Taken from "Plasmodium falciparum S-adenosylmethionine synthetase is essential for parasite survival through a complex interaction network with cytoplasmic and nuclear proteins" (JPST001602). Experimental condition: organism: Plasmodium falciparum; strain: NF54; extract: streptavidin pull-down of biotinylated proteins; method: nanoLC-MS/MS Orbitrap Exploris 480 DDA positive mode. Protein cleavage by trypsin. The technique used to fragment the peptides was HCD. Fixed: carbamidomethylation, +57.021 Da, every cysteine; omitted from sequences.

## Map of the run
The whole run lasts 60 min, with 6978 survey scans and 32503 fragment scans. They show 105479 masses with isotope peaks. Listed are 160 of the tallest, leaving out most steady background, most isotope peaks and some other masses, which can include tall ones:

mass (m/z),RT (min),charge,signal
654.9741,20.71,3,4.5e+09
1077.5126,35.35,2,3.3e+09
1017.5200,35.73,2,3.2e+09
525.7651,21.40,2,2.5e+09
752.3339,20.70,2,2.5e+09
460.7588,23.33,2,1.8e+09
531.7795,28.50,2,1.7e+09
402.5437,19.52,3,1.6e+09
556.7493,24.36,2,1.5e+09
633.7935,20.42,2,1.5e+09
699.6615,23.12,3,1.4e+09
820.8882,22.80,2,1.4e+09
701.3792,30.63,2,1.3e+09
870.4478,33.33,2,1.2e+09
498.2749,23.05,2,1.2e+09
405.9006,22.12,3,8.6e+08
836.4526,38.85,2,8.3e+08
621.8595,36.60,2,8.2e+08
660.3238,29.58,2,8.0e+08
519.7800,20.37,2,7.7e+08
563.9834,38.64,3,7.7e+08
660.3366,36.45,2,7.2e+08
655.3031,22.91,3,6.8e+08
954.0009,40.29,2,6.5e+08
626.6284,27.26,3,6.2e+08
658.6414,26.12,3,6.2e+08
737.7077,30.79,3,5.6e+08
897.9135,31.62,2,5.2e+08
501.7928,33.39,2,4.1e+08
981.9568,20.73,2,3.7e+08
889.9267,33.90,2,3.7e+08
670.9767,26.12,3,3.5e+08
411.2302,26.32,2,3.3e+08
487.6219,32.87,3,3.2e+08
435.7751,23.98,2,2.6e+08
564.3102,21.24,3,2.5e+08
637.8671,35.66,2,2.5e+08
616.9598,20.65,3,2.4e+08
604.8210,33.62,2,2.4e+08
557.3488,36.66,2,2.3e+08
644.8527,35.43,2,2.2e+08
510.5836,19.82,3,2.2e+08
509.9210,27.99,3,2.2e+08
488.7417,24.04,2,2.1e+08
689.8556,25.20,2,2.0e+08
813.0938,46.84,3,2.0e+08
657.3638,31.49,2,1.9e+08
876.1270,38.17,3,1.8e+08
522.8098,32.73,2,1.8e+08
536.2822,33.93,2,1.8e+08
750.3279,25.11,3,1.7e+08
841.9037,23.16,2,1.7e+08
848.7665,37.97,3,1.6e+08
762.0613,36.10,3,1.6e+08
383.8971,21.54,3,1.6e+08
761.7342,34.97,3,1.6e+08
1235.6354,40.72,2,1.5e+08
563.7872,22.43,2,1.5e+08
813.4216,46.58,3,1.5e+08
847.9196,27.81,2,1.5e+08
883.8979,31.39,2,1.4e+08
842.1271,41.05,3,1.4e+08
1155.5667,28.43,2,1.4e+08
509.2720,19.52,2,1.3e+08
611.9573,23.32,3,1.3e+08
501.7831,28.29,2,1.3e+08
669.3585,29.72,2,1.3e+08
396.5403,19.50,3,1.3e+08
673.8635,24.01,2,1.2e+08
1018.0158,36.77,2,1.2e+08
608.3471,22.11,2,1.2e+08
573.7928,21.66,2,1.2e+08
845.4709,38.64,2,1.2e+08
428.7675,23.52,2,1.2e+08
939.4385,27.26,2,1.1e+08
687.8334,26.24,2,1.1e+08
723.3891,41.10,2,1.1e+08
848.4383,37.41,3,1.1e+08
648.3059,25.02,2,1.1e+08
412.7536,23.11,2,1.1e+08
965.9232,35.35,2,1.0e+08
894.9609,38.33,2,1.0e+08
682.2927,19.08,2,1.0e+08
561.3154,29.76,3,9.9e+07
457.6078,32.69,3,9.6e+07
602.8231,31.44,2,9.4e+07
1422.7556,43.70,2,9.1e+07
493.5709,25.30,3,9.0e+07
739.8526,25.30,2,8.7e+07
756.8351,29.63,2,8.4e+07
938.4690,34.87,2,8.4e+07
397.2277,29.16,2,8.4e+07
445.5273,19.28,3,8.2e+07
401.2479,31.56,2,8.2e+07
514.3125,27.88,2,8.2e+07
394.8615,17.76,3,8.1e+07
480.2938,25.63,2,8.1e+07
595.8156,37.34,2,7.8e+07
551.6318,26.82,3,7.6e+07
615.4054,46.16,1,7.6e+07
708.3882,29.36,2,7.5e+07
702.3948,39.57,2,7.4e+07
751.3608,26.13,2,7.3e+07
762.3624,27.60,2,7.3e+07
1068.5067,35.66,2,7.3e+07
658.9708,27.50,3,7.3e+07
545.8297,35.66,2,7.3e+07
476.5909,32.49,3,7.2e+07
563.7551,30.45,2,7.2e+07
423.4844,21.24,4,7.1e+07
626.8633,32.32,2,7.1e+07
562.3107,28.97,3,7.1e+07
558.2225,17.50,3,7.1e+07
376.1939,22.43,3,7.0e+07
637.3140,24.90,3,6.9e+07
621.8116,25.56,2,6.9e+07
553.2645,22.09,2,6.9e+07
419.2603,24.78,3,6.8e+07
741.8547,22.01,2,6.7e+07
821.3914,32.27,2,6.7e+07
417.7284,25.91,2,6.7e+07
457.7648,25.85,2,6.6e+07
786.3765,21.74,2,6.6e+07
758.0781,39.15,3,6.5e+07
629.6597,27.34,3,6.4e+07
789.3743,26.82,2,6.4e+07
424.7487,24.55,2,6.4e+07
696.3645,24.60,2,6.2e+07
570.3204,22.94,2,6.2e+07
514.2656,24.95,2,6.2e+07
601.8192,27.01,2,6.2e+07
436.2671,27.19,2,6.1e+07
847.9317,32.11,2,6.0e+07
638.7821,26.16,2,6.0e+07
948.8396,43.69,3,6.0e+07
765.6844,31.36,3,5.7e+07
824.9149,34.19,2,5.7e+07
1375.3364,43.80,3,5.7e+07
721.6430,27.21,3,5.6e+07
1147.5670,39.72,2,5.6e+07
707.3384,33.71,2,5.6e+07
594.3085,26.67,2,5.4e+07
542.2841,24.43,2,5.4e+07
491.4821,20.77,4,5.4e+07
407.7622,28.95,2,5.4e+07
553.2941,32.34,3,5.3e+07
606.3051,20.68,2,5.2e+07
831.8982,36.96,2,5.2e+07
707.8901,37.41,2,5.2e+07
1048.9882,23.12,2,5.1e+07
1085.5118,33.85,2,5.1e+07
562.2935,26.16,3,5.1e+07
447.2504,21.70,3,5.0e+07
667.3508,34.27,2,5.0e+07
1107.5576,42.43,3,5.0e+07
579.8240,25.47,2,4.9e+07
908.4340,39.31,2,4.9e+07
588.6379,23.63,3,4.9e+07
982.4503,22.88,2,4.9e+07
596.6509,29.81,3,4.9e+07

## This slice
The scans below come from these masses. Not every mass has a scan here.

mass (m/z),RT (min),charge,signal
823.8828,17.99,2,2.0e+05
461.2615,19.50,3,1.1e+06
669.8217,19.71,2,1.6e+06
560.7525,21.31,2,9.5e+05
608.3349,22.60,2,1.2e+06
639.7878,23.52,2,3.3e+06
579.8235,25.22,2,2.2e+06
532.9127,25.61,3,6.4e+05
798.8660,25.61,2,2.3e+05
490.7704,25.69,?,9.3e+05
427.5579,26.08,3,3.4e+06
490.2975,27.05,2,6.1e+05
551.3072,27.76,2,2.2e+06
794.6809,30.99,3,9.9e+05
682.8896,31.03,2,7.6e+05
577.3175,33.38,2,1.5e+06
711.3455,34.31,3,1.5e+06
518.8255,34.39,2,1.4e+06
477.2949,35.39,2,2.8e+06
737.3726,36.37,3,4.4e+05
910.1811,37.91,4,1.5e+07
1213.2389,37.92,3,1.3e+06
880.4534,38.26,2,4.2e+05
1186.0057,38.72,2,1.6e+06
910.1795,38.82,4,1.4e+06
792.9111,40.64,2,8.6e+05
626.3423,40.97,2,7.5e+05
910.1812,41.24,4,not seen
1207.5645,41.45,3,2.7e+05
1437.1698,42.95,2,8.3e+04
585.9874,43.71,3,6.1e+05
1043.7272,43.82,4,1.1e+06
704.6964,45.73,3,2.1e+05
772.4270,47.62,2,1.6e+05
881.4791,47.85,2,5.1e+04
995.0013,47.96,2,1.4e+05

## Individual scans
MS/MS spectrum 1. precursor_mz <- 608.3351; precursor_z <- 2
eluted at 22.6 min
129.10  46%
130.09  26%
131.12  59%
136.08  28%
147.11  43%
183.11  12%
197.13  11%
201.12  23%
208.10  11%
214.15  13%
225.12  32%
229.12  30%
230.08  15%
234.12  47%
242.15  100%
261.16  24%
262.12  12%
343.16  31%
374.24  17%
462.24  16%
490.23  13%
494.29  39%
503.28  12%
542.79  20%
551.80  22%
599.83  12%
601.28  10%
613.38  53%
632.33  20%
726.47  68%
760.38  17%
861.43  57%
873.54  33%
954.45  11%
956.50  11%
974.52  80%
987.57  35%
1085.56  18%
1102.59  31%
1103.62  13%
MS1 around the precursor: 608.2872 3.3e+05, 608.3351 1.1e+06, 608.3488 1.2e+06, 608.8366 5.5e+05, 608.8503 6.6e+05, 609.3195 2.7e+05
Peak annotations: 147.11 -> y1, 261.16 -> y2, 374.24 -> y3, 503.28 -> y4, 760.38 -> y6, 861.43 -> y7, 974.52 -> y8, 242.15 -> b2, 129.10 -> y1-H2O, 130.09 -> y1-NH3, 956.50 -> y8-H2O, 542.79 -> y9-H2O++, 225.12 -> b2-NH3, 214.15 -> a2
Sequence: LQITQEELNK
ID confidence: high
Apparently also in the isolation window: LDNFINRPVK, charge 2, m/z 608.35; its peaks: 229.12 -> b2, 343.16 -> b3, 490.23 -> b4, 613.38 -> y5, 726.47 -> y6, 873.54 -> y7, 987.57 -> y8

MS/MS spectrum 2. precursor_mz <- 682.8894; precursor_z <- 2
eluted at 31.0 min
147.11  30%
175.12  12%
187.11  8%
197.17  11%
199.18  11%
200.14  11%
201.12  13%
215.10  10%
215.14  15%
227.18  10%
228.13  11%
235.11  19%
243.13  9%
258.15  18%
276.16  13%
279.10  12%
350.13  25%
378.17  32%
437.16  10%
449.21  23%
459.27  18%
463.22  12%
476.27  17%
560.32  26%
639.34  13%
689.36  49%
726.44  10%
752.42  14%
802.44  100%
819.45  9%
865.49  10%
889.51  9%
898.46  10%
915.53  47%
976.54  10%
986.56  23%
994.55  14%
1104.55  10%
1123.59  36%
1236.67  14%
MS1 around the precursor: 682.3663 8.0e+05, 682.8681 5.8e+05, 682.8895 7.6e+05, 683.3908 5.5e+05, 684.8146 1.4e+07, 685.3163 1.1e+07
Peak annotations: 147.11 -> y1, 276.16 -> y2, 476.27 -> y4, 639.34 -> y5, 752.42 -> y6, 865.49 -> y7, 994.55 -> y8, 1123.59 -> y9, 1236.67 -> y10, 726.44 -> b6, 889.51 -> b7, 976.54 -> b8, 258.15 -> y2-H2O
Sequence: KLEEILYSIEK
ID confidence: high

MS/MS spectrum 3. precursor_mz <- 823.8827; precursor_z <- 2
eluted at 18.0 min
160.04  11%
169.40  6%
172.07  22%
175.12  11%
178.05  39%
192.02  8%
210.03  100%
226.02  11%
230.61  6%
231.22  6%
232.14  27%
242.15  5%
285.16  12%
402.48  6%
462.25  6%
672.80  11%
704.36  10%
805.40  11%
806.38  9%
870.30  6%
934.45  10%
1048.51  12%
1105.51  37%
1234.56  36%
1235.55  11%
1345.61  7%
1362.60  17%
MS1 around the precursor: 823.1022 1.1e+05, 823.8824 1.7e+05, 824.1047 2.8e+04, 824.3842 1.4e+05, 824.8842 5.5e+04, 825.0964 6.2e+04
Peak annotations: 175.12 -> y1, 232.14 -> y2, 462.25 -> y4, 704.36 -> y6, 805.40 -> y7, 934.45 -> y8, 1105.51 -> y10, 1234.56 -> y11, 1362.60 -> y12, 172.07 -> b2, 285.16 -> b3, 1345.61 -> y12-NH3, 672.80 -> y12-H2O++, 242.15 -> internal IQ
Sequence: GNIQEGNETNQMVGR
ID confidence: high

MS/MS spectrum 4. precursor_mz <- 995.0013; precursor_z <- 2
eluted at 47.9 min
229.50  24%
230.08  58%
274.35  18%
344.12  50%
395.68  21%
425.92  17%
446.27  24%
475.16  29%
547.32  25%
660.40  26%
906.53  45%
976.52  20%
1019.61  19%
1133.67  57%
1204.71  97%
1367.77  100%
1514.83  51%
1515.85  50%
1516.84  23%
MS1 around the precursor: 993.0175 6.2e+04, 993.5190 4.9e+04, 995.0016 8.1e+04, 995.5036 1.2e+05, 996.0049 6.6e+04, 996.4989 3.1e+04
Peak annotations: 446.27 -> y4, 547.32 -> y5, 660.40 -> y6, 906.53 -> y8, 1019.61 -> y9, 1133.67 -> y10, 1204.71 -> y11, 1367.77 -> y12, 1514.83 -> y13, 230.08 -> b2, 344.12 -> b3, 475.16 -> b4
Sequence: NDNMFYANLFVLTALSR
ID confidence: high

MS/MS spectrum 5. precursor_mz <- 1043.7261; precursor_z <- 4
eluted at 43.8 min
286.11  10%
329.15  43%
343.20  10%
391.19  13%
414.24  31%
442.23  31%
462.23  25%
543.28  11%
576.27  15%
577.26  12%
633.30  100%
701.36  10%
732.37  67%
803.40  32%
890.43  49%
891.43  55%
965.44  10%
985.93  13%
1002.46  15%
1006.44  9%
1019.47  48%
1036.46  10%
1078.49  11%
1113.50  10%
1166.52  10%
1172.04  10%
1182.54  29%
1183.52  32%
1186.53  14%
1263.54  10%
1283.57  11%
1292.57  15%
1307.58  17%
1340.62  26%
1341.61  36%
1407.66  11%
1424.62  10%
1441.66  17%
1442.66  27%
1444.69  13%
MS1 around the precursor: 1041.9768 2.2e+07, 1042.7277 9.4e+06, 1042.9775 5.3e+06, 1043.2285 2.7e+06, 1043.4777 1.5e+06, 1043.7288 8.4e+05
Peak annotations: none
Sequence: no confident match

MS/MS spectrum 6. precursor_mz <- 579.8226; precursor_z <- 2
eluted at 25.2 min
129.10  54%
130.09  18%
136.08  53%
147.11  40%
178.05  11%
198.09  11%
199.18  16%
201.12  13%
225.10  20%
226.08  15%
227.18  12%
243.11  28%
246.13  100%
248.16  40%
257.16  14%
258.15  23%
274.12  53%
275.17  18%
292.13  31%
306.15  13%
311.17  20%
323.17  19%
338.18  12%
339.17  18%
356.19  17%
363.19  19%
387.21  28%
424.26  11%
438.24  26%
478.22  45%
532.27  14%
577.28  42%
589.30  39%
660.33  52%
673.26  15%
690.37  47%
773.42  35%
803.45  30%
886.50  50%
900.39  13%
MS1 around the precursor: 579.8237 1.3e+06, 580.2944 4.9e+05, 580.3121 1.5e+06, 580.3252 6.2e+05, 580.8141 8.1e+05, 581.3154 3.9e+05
Peak annotations: 147.11 -> y1, 248.16 -> y2, 363.19 -> y3, 478.22 -> y4, 577.28 -> y5, 690.37 -> y6, 803.45 -> y7, 243.11 -> b2, 356.19 -> b3, 129.10 -> y1-H2O, 130.09 -> y1-NH3, 225.10 -> b2-H2O, 226.08 -> b2-NH3, 338.18 -> b3-H2O, 339.17 -> b3-NH3
Sequence: QNIIIVDDTK
ID confidence: high
Apparently also in the isolation window: CILLAGPSGSGK, charge 2, m/z 580.31; its peaks: 274.12 -> b2, 387.21 -> b3, 532.27 -> y6, 589.30 -> y7, 660.33 -> y8, 773.42 -> y9, 886.50 -> y10

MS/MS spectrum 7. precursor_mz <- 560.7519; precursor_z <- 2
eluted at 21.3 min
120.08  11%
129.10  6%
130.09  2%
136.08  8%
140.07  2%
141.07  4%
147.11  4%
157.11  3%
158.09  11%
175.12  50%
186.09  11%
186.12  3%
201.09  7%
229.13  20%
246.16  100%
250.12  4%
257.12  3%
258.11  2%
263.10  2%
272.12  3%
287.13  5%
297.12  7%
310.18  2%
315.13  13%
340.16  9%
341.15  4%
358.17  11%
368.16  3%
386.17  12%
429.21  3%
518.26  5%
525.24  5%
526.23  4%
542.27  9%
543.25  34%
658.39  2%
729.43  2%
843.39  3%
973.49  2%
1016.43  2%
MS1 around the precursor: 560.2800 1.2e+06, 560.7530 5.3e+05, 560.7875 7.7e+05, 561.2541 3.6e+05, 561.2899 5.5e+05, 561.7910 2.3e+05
Peak annotations: 147.11 -> y1, 310.18 -> y2, 843.39 -> y6, 129.10 -> y1-H2O, 130.09 -> y1-NH3, 250.12 -> a2, 120.08 -> Imm-F, 136.08 -> Imm-Y
Sequence: NYEQEFYK
ID confidence: fairly high

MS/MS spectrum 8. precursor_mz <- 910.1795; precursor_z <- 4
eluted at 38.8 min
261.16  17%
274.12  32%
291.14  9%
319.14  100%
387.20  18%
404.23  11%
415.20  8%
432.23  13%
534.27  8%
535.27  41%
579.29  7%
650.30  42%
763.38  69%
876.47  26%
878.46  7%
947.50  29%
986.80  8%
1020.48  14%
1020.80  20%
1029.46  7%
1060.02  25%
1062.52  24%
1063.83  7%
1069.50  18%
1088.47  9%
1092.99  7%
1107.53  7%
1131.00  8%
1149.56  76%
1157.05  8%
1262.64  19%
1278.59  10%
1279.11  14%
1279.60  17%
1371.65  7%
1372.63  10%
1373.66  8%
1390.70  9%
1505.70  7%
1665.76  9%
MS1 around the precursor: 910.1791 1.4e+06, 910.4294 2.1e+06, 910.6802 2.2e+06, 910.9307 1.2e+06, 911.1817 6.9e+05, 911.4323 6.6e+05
Peak annotations: 535.27 -> y4, 650.30 -> y5, 763.38 -> y6, 876.47 -> y7, 947.50 -> y8, 1062.52 -> y9, 1149.56 -> y10, 1262.64 -> y11, 1390.70 -> y12, 1665.76 -> y14, 1060.02 -> y18++, 1157.05 -> y20++, 1278.59 -> y22++, 1371.65 -> y24++, 986.80 -> y26+++, 1020.48 -> y27+++, 1069.50 -> y28+++, 319.14 -> b3, 432.23 -> b4, 579.29 -> b5, 1373.66 -> y12-NH3, 415.20 -> b4-NH3, 1279.60 -> b23-H2O++, 1372.63 -> b25-H2O++, 291.14 -> a3, 404.23 -> a4, 261.16 -> internal FL
Sequence: GNFLFTSESVNEGHPDKICDQISDAILDSCLR
ID confidence: high

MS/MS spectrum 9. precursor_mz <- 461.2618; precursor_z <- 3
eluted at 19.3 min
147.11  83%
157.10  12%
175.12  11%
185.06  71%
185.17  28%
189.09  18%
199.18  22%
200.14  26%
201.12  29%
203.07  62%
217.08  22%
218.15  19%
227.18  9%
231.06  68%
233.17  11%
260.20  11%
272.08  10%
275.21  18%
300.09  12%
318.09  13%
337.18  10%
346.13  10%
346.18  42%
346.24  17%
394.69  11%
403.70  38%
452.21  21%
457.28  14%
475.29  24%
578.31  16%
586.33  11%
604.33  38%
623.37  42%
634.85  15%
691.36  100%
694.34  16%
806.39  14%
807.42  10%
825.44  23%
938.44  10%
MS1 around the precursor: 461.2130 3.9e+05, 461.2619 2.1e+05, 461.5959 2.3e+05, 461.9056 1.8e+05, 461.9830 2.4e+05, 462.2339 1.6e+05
Peak annotations: 147.11 -> y1, 218.15 -> y2, 825.44 -> y7, 578.31 -> y10++, 634.85 -> y11++, 227.18 -> b2, 200.14 -> y2-H2O, 201.12 -> y2-NH3, 806.39 -> b7-NH3, 199.18 -> a2
Sequence: ILSDKHEDIIAK
ID confidence: fairly high

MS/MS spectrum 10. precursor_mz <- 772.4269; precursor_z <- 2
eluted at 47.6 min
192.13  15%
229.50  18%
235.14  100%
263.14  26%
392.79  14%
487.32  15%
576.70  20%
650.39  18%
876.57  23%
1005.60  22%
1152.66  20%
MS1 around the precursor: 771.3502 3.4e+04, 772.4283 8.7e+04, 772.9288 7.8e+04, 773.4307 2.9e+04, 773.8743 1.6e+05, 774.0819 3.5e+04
Peak annotations: 487.32 -> y4, 650.39 -> y5, 876.57 -> y7, 1005.60 -> y8, 1152.66 -> y9, 263.14 -> b2, 235.14 -> a2
Sequence: YVEFEIIYNLLK
ID confidence: high

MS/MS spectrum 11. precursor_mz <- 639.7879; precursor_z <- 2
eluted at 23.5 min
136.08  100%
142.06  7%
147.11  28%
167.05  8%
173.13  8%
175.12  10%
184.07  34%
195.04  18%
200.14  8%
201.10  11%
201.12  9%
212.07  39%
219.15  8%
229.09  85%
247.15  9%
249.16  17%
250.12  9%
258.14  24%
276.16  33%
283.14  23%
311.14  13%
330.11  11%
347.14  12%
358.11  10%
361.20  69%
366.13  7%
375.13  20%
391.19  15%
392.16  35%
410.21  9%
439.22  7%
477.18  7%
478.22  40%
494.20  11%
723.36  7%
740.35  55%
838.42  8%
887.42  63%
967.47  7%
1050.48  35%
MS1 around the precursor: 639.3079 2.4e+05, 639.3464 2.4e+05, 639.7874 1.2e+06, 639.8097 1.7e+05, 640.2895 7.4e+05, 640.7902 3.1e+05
Peak annotations: 147.11 -> y1, 276.16 -> y2, 391.19 -> y3, 478.22 -> y4, 740.35 -> y6, 887.42 -> y7, 1050.48 -> y8, 229.09 -> b2, 392.16 -> b3, 258.14 -> y2-H2O, 212.07 -> b2-NH3, 375.13 -> b3-NH3, 201.10 -> a2, 219.15 -> internal FV-CO, 247.15 -> internal FV, 283.14 -> internal YF-CO, 311.14 -> internal YF, 366.13 -> internal YSD, 410.21 -> internal YFV, 136.08 -> Imm-Y
Sequence: NNYFVYSDEK
ID confidence: high

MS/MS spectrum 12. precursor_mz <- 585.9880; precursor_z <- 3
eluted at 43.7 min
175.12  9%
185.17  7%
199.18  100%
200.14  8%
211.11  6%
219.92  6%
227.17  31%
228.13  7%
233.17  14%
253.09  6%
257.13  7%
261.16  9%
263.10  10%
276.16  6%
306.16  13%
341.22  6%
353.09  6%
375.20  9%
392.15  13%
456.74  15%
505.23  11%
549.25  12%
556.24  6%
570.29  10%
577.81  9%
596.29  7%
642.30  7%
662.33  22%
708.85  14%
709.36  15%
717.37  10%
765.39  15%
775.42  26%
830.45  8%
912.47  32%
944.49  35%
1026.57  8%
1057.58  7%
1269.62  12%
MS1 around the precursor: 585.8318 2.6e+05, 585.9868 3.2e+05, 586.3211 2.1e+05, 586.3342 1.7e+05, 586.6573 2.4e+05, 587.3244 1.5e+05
Peak annotations: 175.12 -> y1, 306.16 -> y2, 549.25 -> y4, 662.33 -> y5, 775.42 -> y6, 912.47 -> y7, 456.74 -> y7++, 577.81 -> y9++, 1269.62 -> y10, 708.85 -> y11++, 765.39 -> y12++, 227.17 -> b2, 199.18 -> a2, 200.14 -> internal LN-CO, 228.13 -> internal LN, 233.17 -> internal IF-CO, 261.16 -> internal IF, 263.10 -> internal FD, 392.15 -> internal FDE, 505.23 -> internal IFDE
Sequence: LIIFDEIHLLNEMR
ID confidence: high
Apparently also in the isolation window: ILNLFFFEK, charge 2, m/z 585.83; its peaks: 341.22 -> b3, 570.29 -> y4, 717.37 -> y5, 830.45 -> y6, 944.49 -> y7

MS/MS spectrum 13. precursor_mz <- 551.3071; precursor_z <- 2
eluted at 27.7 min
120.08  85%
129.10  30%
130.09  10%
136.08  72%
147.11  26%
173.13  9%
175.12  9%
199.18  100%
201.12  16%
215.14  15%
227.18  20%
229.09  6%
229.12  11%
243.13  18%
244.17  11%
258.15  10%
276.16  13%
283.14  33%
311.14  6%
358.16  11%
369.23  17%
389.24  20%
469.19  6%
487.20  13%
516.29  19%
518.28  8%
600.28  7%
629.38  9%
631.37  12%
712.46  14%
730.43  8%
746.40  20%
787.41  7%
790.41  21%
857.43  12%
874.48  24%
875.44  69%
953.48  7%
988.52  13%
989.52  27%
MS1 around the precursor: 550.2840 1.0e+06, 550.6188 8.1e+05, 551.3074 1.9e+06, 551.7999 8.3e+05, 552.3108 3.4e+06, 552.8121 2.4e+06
Peak annotations: 147.11 -> y1, 276.16 -> y2, 389.24 -> y3, 518.28 -> y4, 631.37 -> y5, 746.40 -> y6, 875.44 -> y7, 988.52 -> y8, 227.18 -> b2, 129.10 -> y1-H2O, 130.09 -> y1-NH3, 258.15 -> y2-H2O, 857.43 -> y7-H2O, 199.18 -> a2, 358.16 -> internal IED, 487.20 -> internal EDIE
Sequence: LIEDIELEK
ID confidence: high
Apparently also in the isolation window: IDGSTIFPPR, charge 2, m/z 551.80; its peaks: 175.12 -> y1, 229.12 -> b2, 369.23 -> y3, 516.29 -> y4, 629.38 -> y5, 730.43 -> y6, 874.48 -> y8

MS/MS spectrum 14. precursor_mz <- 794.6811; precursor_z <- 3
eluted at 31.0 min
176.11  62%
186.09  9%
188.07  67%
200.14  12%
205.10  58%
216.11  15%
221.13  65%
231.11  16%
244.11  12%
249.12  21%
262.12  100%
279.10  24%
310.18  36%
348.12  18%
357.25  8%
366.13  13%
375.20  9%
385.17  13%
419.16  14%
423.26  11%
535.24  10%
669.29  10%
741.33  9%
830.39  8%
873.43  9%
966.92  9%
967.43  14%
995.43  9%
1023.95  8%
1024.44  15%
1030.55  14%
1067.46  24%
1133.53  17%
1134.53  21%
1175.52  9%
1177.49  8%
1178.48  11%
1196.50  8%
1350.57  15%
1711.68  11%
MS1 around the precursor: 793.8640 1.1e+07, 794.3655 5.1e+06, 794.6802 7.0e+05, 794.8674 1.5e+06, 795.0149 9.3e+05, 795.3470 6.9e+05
Peak annotations: 310.18 -> y2, 423.26 -> y3, 830.39 -> y6, 1350.57 -> y10, 966.92 -> y15++, 995.43 -> y16++, 1023.95 -> y17++, 1067.46 -> y18++, 249.12 -> b2, 231.11 -> b2-H2O, 221.13 -> a2, 967.43 -> y15++ isotope
Sequence: FTSGGPSFNHFEDEYEDIYK
ID confidence: fairly high

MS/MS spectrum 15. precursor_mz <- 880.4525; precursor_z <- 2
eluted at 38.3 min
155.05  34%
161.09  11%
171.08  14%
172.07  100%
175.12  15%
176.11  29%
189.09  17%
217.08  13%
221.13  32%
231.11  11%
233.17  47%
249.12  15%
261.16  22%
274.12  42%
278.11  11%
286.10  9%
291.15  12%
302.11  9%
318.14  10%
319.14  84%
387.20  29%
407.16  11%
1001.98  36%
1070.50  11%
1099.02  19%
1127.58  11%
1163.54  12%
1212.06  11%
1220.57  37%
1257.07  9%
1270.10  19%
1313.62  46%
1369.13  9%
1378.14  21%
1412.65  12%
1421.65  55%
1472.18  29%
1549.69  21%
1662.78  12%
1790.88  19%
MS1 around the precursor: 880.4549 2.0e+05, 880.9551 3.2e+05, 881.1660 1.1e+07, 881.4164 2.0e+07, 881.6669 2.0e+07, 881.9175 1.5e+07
Peak annotations: none
Sequence: not identified

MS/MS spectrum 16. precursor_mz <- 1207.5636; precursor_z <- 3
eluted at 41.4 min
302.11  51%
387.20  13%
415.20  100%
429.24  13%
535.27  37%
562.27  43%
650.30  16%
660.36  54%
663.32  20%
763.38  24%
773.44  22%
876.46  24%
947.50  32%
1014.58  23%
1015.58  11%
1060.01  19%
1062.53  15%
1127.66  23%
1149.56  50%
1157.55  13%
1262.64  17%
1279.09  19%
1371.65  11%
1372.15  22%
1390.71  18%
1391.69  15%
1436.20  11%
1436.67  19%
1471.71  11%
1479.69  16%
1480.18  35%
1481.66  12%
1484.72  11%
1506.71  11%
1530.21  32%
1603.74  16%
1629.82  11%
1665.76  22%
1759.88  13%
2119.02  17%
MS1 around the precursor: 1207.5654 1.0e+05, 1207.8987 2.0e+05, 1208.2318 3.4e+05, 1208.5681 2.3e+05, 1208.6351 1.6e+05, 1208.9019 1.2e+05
Compared with scan 8, this peptide measures about 17.02 Da lighter. Shared peaks include that scan's y8, y9, y10, y11, y12, y14, y18++ and y24++. Moved by the same mass: scan 8's b3 to 302.11, b4 to 415.20, b5 to 562.27.
Peak annotations: 535.27 -> y4, 650.30 -> y5, 763.38 -> y6, 876.46 -> y7, 947.50 -> y8, 1062.53 -> y9, 1149.56 -> y10, 1262.64 -> y11, 1390.71 -> y12, 1665.76 -> y14, 2119.02 -> y18, 1060.01 -> y18++, 1371.65 -> y24++, 1479.69 -> y26++, 1530.21 -> y27++, 1603.74 -> y28++, 302.11 -> b3, 415.20 -> b4, 562.27 -> b5, 663.32 -> b6, 387.20 -> a4, 429.24 -> internal ILDS, 1372.15 -> y24++ isotope
Sequence: GN(-nh3)FLFTSESVNEGHPDKICDQISDAILDSCLR
ID confidence: medium

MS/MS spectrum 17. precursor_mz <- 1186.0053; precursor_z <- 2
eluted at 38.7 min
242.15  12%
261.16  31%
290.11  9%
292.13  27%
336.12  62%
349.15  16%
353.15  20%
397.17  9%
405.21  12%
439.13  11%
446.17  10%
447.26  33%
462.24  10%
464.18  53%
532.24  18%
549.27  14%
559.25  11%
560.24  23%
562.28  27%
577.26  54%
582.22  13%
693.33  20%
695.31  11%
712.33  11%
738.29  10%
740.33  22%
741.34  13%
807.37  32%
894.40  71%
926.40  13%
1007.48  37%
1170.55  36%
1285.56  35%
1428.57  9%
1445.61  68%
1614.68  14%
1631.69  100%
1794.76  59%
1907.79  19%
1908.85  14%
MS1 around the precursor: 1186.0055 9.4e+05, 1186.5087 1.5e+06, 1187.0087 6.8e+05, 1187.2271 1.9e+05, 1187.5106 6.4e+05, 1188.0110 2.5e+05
Peak annotations: 261.16 -> y2, 447.26 -> y4, 562.28 -> y5, 693.33 -> y6, 807.37 -> y7, 894.40 -> y8, 1007.48 -> y9, 1170.55 -> y10, 1285.56 -> y11, 1445.61 -> y12, 1631.69 -> y13, 1794.76 -> y14, 336.12 -> b3, 464.18 -> b4, 577.26 -> b5, 740.33 -> b6, 926.40 -> b7, 1428.57 -> y12-NH3, 1614.68 -> y13-NH3, 446.17 -> b4-H2O, 559.25 -> b5-H2O, 560.24 -> b5-NH3, 549.27 -> a5, 242.15 -> internal QL, 292.13 -> internal YQ, 349.15 -> internal GYQ, 405.21 -> internal YQL, 439.13 -> internal CDY, 462.24 -> internal GYQL
Sequence: DGYQLYWCDYLSNMDSVNK
ID confidence: high

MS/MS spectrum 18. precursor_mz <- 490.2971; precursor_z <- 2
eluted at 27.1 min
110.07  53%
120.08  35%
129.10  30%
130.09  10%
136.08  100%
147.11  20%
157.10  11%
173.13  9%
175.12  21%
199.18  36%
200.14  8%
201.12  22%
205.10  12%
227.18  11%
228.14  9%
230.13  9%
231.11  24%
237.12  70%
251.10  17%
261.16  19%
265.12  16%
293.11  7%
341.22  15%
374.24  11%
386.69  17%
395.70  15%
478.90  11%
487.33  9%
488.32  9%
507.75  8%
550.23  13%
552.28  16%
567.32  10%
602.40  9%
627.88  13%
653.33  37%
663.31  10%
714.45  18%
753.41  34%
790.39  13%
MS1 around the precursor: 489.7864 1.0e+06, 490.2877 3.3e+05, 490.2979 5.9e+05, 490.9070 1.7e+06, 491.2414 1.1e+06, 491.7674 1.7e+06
Peak annotations: 147.11 -> y1, 567.32 -> y5, 753.41 -> y7, 227.18 -> b2, 129.10 -> y1-H2O, 130.09 -> y1-NH3, 199.18 -> a2, 136.08 -> Imm-Y
Sequence: IISVYGSIK
ID confidence: fairly high

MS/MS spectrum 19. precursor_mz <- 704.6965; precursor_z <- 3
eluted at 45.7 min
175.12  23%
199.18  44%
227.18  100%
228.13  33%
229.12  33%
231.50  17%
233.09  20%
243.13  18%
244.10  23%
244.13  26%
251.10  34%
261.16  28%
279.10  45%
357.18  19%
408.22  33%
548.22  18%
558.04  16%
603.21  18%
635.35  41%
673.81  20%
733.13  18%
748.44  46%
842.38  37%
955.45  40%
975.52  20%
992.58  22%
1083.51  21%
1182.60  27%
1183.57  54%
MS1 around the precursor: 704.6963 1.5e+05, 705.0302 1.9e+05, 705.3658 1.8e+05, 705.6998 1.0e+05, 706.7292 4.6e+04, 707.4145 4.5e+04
Peak annotations: 261.16 -> y2, 408.22 -> y3, 635.35 -> y5, 748.44 -> y6, 279.10 -> b2, 244.13 -> y2-NH3, 251.10 -> a2
Sequence: YDINELEKDMLLNLFNK
ID confidence: fairly high

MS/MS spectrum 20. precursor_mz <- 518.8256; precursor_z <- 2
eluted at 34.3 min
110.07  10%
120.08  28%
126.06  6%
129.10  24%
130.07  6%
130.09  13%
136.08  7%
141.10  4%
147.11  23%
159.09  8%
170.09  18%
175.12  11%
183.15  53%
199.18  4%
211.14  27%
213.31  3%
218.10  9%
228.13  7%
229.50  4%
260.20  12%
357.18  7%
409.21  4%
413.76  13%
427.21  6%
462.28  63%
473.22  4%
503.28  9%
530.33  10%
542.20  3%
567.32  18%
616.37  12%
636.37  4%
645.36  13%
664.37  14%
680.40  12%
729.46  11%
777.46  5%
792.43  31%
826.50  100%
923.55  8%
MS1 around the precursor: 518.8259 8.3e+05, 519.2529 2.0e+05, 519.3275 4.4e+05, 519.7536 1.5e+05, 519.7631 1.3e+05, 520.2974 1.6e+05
Peak annotations: 147.11 -> y1, 260.20 -> y2, 503.28 -> y4, 616.37 -> y5, 729.46 -> y6, 826.50 -> y7, 413.76 -> y7++, 923.55 -> y8, 462.28 -> y8++, 211.14 -> b2, 777.46 -> b7, 129.10 -> y1-H2O, 130.09 -> y1-NH3, 183.15 -> a2, 228.13 -> internal LN, 357.18 -> internal LNE, 567.32 -> internal PLLNE, 664.37 -> internal PPLLNE, 680.40 -> internal PLLNEI
Sequence: LPPLLNEIK
ID confidence: high

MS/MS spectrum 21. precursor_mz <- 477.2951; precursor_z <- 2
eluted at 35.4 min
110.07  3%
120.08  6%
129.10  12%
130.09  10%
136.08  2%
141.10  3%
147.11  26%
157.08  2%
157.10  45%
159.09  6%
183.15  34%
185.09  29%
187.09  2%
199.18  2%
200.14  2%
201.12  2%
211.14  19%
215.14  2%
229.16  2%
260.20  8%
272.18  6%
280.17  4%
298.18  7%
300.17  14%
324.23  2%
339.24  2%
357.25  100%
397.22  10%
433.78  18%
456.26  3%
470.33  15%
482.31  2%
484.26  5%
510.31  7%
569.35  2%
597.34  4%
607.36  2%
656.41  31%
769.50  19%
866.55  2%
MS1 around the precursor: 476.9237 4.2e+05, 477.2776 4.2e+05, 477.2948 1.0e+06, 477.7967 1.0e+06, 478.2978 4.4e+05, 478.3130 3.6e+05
Peak annotations: 147.11 -> y1, 260.20 -> y2, 357.25 -> y3, 470.33 -> y4, 656.41 -> y5, 769.50 -> y6, 866.55 -> y7, 433.78 -> y7++, 185.09 -> b2, 298.18 -> b3, 484.26 -> b4, 597.34 -> b5, 129.10 -> y1-H2O, 130.09 -> y1-NH3, 339.24 -> y3-H2O, 280.17 -> b3-H2O, 157.10 -> a2, 456.26 -> a4, 569.35 -> a5, 183.15 -> internal PI-CO, 211.14 -> internal PI, 272.18 -> internal IW-CO, 300.17 -> internal IW, 324.23 -> internal IPL, 397.22 -> internal PIW, 510.31 -> internal PIWI, 607.36 -> internal PIWIP, 159.09 -> Imm-W
Sequence: SPIWIPLK
ID confidence: high

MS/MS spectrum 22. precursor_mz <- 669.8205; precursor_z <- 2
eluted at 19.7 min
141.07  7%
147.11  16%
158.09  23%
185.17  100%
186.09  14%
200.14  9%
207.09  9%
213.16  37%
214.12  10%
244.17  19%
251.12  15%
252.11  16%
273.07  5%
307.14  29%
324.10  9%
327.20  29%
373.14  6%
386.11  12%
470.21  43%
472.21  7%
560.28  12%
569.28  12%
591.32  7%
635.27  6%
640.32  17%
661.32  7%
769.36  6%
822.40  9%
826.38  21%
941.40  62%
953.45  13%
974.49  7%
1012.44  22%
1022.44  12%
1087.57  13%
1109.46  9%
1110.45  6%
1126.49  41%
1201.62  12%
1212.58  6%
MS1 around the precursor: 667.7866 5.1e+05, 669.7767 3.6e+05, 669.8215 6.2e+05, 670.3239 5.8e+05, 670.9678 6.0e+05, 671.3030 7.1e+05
Peak annotations: none
Sequence: no reliable match
Some peaks fit a peptide that may have been co-isolated: LVNANGEAVYCK, charge 2, m/z 669.33; its peaks: 147.11 -> y1, 213.16 -> b2, 307.14 -> y2, 327.20 -> b3, 470.21 -> y3, 569.28 -> y4, 640.32 -> y5, 826.38 -> y7

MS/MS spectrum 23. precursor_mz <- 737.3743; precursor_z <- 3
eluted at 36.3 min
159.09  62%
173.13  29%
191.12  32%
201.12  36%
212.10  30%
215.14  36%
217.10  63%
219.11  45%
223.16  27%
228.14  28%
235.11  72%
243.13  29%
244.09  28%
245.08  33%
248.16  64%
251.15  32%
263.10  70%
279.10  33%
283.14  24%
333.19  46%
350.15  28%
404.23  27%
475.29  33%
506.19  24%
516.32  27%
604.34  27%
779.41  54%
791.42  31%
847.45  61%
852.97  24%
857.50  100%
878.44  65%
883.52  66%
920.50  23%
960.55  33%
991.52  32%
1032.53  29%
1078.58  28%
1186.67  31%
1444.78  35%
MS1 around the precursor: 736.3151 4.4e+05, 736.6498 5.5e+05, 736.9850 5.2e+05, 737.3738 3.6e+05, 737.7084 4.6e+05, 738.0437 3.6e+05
Peak annotations: 248.16 -> y2, 475.29 -> y4, 1186.67 -> y10, 1444.78 -> y12, 852.97 -> y14++, 263.10 -> b2, 506.19 -> b4, 235.11 -> a2
Sequence: FDENFLEELNKENINITK
ID confidence: fairly high

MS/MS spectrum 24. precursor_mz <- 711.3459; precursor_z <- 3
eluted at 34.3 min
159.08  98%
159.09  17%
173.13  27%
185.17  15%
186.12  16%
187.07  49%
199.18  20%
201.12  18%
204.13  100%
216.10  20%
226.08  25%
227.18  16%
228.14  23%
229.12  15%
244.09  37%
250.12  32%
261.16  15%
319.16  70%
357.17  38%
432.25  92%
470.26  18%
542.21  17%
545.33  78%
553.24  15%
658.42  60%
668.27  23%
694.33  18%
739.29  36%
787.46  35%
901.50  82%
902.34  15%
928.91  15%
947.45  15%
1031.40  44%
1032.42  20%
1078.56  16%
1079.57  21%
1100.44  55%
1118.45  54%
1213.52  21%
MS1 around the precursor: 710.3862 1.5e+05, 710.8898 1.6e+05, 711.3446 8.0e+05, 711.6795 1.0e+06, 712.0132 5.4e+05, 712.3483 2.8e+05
Peak annotations: 204.13 -> y2, 319.16 -> y3, 432.25 -> y4, 545.33 -> y5, 658.42 -> y6, 787.46 -> y7, 901.50 -> y8, 187.07 -> b2, 668.27 -> b6, 739.29 -> b7, 1031.40 -> b9, 1118.45 -> b10, 186.12 -> y2-H2O, 1100.44 -> b10-H2O, 1213.52 -> b11-H2O, 159.08 -> a2, 173.13 -> internal SL-CO, 199.18 -> internal LI-CO, 201.12 -> internal SL, 216.10 -> internal TN, 227.18 -> internal LI, 228.14 -> internal LN, 229.12 -> internal LD, 470.26 -> internal LNEL
Sequence: DATNEHAYESLNELILDGK
ID confidence: high

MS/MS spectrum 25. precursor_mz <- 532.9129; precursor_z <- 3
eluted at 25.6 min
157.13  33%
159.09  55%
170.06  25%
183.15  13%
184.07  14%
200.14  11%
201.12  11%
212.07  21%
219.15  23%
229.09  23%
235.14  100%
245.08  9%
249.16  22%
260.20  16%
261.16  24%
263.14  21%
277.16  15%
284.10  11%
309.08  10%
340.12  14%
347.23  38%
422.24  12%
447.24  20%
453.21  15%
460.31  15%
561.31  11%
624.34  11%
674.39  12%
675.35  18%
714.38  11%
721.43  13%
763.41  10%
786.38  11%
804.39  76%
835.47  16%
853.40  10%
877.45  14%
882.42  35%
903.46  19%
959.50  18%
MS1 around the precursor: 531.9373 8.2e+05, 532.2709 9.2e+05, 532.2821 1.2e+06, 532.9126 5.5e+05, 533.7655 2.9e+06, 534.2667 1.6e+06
Peak annotations: 260.20 -> y2, 624.34 -> y5, 340.12 -> b3, 453.21 -> b4
Sequence: SHDIFEDESYNIK
ID confidence: fairly high
Apparently also in the isolation window: YVEDIWNK, charge 2, m/z 533.77; its peaks: 261.16 -> y2, 263.14 -> b2, 447.24 -> y3, 675.35 -> y5, 804.39 -> y6, 903.46 -> y7

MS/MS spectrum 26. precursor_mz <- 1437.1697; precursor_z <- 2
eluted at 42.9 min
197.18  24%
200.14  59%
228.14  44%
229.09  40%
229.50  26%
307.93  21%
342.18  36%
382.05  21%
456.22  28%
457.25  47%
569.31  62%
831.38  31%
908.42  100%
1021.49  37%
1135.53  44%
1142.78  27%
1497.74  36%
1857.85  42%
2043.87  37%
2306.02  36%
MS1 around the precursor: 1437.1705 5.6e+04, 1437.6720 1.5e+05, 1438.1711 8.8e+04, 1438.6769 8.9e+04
Peak annotations: 457.25 -> y3, 908.42 -> y7, 1021.49 -> y8, 1135.53 -> y9, 228.14 -> b2, 342.18 -> b3, 456.22 -> b4, 569.31 -> b5, 200.14 -> a2, 229.09 -> internal NN
Sequence: NINNLFDSVNNMTNFNISSNYYFK
ID confidence: fairly high

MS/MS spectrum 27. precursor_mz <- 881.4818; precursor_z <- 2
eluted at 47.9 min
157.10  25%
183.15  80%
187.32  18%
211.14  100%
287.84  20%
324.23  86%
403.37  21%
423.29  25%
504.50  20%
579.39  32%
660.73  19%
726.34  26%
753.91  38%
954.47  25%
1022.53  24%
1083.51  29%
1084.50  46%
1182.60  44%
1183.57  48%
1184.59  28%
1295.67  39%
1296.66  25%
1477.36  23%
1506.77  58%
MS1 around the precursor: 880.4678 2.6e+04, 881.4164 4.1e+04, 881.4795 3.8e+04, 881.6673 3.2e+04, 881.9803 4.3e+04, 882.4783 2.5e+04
Peak annotations: none
Sequence: no reliable match

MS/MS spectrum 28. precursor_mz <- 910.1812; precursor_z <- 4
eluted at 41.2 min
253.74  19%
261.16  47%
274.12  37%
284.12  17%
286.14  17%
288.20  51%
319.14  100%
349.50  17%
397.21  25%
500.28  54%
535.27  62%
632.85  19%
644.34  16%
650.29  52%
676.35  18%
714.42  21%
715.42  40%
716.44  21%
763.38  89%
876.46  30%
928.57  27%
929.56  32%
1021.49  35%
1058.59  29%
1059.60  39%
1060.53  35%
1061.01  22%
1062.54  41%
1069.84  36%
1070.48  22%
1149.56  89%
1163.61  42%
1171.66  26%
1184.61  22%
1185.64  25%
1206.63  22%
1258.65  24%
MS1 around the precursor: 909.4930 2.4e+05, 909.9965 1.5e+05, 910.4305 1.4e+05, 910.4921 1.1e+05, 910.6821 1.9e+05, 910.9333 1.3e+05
Same precursor as scan 8, but 2 min later. Shared peaks include scan 8's b3, y4, y5, y6, y7, y9 and y10.
Peak annotations: 288.20 -> y2, 535.27 -> y4, 650.29 -> y5, 763.38 -> y6, 876.46 -> y7, 1062.54 -> y9, 1149.56 -> y10, 319.14 -> b3
Sequence: GNFLFTSESVNEGHPDKICDQISDAILDSCLR
ID confidence: fairly high

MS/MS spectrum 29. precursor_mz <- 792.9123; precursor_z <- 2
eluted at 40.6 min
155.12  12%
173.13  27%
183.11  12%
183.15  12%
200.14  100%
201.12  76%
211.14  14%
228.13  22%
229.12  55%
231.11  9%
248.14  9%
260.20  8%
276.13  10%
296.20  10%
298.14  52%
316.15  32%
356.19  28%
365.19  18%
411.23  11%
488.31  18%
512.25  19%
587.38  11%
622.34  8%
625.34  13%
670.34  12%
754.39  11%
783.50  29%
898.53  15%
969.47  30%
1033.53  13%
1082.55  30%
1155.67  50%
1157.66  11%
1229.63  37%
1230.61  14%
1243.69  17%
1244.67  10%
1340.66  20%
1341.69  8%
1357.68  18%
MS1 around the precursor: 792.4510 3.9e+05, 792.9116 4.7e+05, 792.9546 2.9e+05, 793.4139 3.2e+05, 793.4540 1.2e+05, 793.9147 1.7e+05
Peak annotations: 365.19 -> y3, 512.25 -> y4, 625.34 -> y5, 969.47 -> y8, 1082.55 -> y9, 1229.63 -> y10, 1357.68 -> y11, 228.13 -> b2, 356.19 -> b3, 1340.66 -> y11-NH3, 670.34 -> y11-H2O++, 200.14 -> a2
Sequence: NIQFLNTELFSMK
ID confidence: high

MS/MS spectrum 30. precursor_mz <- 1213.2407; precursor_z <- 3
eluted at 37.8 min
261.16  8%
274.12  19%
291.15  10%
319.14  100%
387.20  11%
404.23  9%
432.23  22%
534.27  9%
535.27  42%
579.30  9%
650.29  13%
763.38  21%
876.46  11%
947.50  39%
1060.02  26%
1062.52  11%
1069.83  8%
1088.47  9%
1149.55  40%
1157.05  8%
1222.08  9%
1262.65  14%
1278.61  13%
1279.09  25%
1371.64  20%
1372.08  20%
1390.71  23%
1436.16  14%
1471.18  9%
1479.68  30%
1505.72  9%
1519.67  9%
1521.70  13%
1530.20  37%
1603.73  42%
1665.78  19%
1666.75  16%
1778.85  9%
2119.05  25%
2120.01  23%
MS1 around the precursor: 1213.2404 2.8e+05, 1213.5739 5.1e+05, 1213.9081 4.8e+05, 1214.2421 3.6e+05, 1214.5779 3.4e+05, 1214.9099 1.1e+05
Same neutral mass as scan 28, in a different charge state, but 3 min earlier. The peaks in common include that scan's b3, y4, y5, y6, y7, y9 and y10.
Peak annotations: 535.27 -> y4, 650.29 -> y5, 763.38 -> y6, 876.46 -> y7, 947.50 -> y8, 1062.52 -> y9, 1149.55 -> y10, 1262.65 -> y11, 1390.71 -> y12, 1505.72 -> y13, 1665.78 -> y14, 1778.85 -> y15, 2119.05 -> y18, 1060.02 -> y18++, 1157.05 -> y20++, 1278.61 -> y22++, 1371.64 -> y24++, 1436.16 -> y25++, 1479.68 -> y26++, 1530.20 -> y27++, 1603.73 -> y28++, 319.14 -> b3, 432.23 -> b4, 579.30 -> b5, 1519.67 -> b14, 1471.18 -> y26-NH3++, 1521.70 -> y27-NH3++, 1666.75 -> b30-H2O++, 291.15 -> a3, 404.23 -> a4, 261.16 -> internal FL
Sequence: GNFLFTSESVNEGHPDKICDQISDAILDSCLR
ID confidence: high

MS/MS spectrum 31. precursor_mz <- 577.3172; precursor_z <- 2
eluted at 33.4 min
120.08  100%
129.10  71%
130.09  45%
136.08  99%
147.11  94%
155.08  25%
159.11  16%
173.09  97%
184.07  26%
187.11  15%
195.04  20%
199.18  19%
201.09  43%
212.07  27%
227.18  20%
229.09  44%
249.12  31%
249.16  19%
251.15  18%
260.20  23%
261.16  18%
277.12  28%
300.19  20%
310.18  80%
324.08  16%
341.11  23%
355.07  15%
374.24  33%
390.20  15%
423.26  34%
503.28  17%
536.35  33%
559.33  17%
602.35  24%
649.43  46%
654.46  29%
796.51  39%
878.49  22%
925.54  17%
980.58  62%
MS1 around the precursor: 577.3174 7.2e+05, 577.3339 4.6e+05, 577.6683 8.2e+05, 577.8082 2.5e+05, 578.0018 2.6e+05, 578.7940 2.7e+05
Peak annotations: 147.11 -> y1, 310.18 -> y2, 423.26 -> y3, 536.35 -> y4, 649.43 -> y5, 796.51 -> y6, 925.54 -> y7, 229.09 -> b2, 129.10 -> y1-H2O, 130.09 -> y1-NH3, 212.07 -> b2-NH3, 341.11 -> b3-NH3, 199.18 -> internal LL-CO, 227.18 -> internal LL, 249.12 -> internal EF-CO, 261.16 -> internal FL, 277.12 -> internal EF, 374.24 -> internal FLL, 390.20 -> internal EFL, 503.28 -> internal EFLL, 120.08 -> Imm-F, 136.08 -> Imm-Y
Sequence: NNEFLLIYK
ID confidence: high

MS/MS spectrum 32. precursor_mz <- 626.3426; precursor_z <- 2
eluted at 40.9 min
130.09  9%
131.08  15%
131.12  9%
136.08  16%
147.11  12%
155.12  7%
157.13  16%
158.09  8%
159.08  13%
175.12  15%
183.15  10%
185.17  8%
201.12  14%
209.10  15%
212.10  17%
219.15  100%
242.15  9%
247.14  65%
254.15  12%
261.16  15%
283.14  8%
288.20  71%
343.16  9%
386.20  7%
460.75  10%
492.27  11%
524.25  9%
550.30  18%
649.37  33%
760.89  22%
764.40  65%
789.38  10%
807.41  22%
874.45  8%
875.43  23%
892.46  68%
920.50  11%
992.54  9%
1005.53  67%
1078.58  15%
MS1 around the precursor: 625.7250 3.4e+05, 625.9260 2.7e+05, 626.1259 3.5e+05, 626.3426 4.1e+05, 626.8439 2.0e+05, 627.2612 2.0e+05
Peak annotations: 175.12 -> y1, 288.20 -> y2, 550.30 -> y4, 649.37 -> y5, 764.40 -> y6, 892.46 -> y7, 247.14 -> b2, 158.09 -> y1-NH3, 386.20 -> y3-NH3, 874.45 -> y7-H2O, 875.43 -> y7-NH3, 219.15 -> a2, 242.15 -> internal IQ, 343.16 -> internal QDV
Sequence: FVIQDVFDLR
ID confidence: high

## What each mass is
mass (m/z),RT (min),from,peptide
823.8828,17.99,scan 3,GNIQEGNETNQMVGR
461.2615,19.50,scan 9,ILSDKHEDIIAK
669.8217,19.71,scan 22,no label
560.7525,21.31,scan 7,NYEQEFYK
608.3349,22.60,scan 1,LQITQEELNK
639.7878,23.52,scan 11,NNYFVYSDEK
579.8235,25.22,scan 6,QNIIIVDDTK
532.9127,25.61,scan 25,SHDIFEDESYNIK
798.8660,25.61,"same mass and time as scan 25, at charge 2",SHDIFEDESYNIK
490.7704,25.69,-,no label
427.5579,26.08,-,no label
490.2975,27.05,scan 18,IISVYGSIK
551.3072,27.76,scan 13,LIEDIELEK
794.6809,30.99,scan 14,FTSGGPSFNHFEDEYEDIYK
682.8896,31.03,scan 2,KLEEILYSIEK
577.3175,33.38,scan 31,NNEFLLIYK
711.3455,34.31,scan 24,DATNEHAYESLNELILDGK
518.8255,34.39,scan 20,LPPLLNEIK
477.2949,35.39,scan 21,SPIWIPLK
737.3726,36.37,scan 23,FDENFLEELNKENINITK
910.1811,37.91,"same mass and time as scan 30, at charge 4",GNFLFTSESVNEGHPDKICDQISDAILDSCLR
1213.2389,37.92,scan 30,GNFLFTSESVNEGHPDKICDQISDAILDSCLR
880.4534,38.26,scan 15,no label
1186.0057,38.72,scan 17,DGYQLYWCDYLSNMDSVNK
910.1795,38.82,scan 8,GNFLFTSESVNEGHPDKICDQISDAILDSCLR
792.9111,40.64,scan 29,NIQFLNTELFSMK
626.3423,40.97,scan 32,FVIQDVFDLR
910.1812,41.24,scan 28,GNFLFTSESVNEGHPDKICDQISDAILDSCLR
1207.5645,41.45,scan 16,GN(-nh3)FLFTSESVNEGHPDKICDQISDAILDSCLR (uncertain)
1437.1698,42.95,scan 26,NINNLFDSVNNMTNFNISSNYYFK
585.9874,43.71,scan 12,LIIFDEIHLLNEMR
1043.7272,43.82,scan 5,no label
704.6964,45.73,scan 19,YDINELEKDMLLNLFNK
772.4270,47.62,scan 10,YVEFEIIYNLLK
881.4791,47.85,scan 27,no label
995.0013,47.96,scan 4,NDNMFYANLFVLTALSR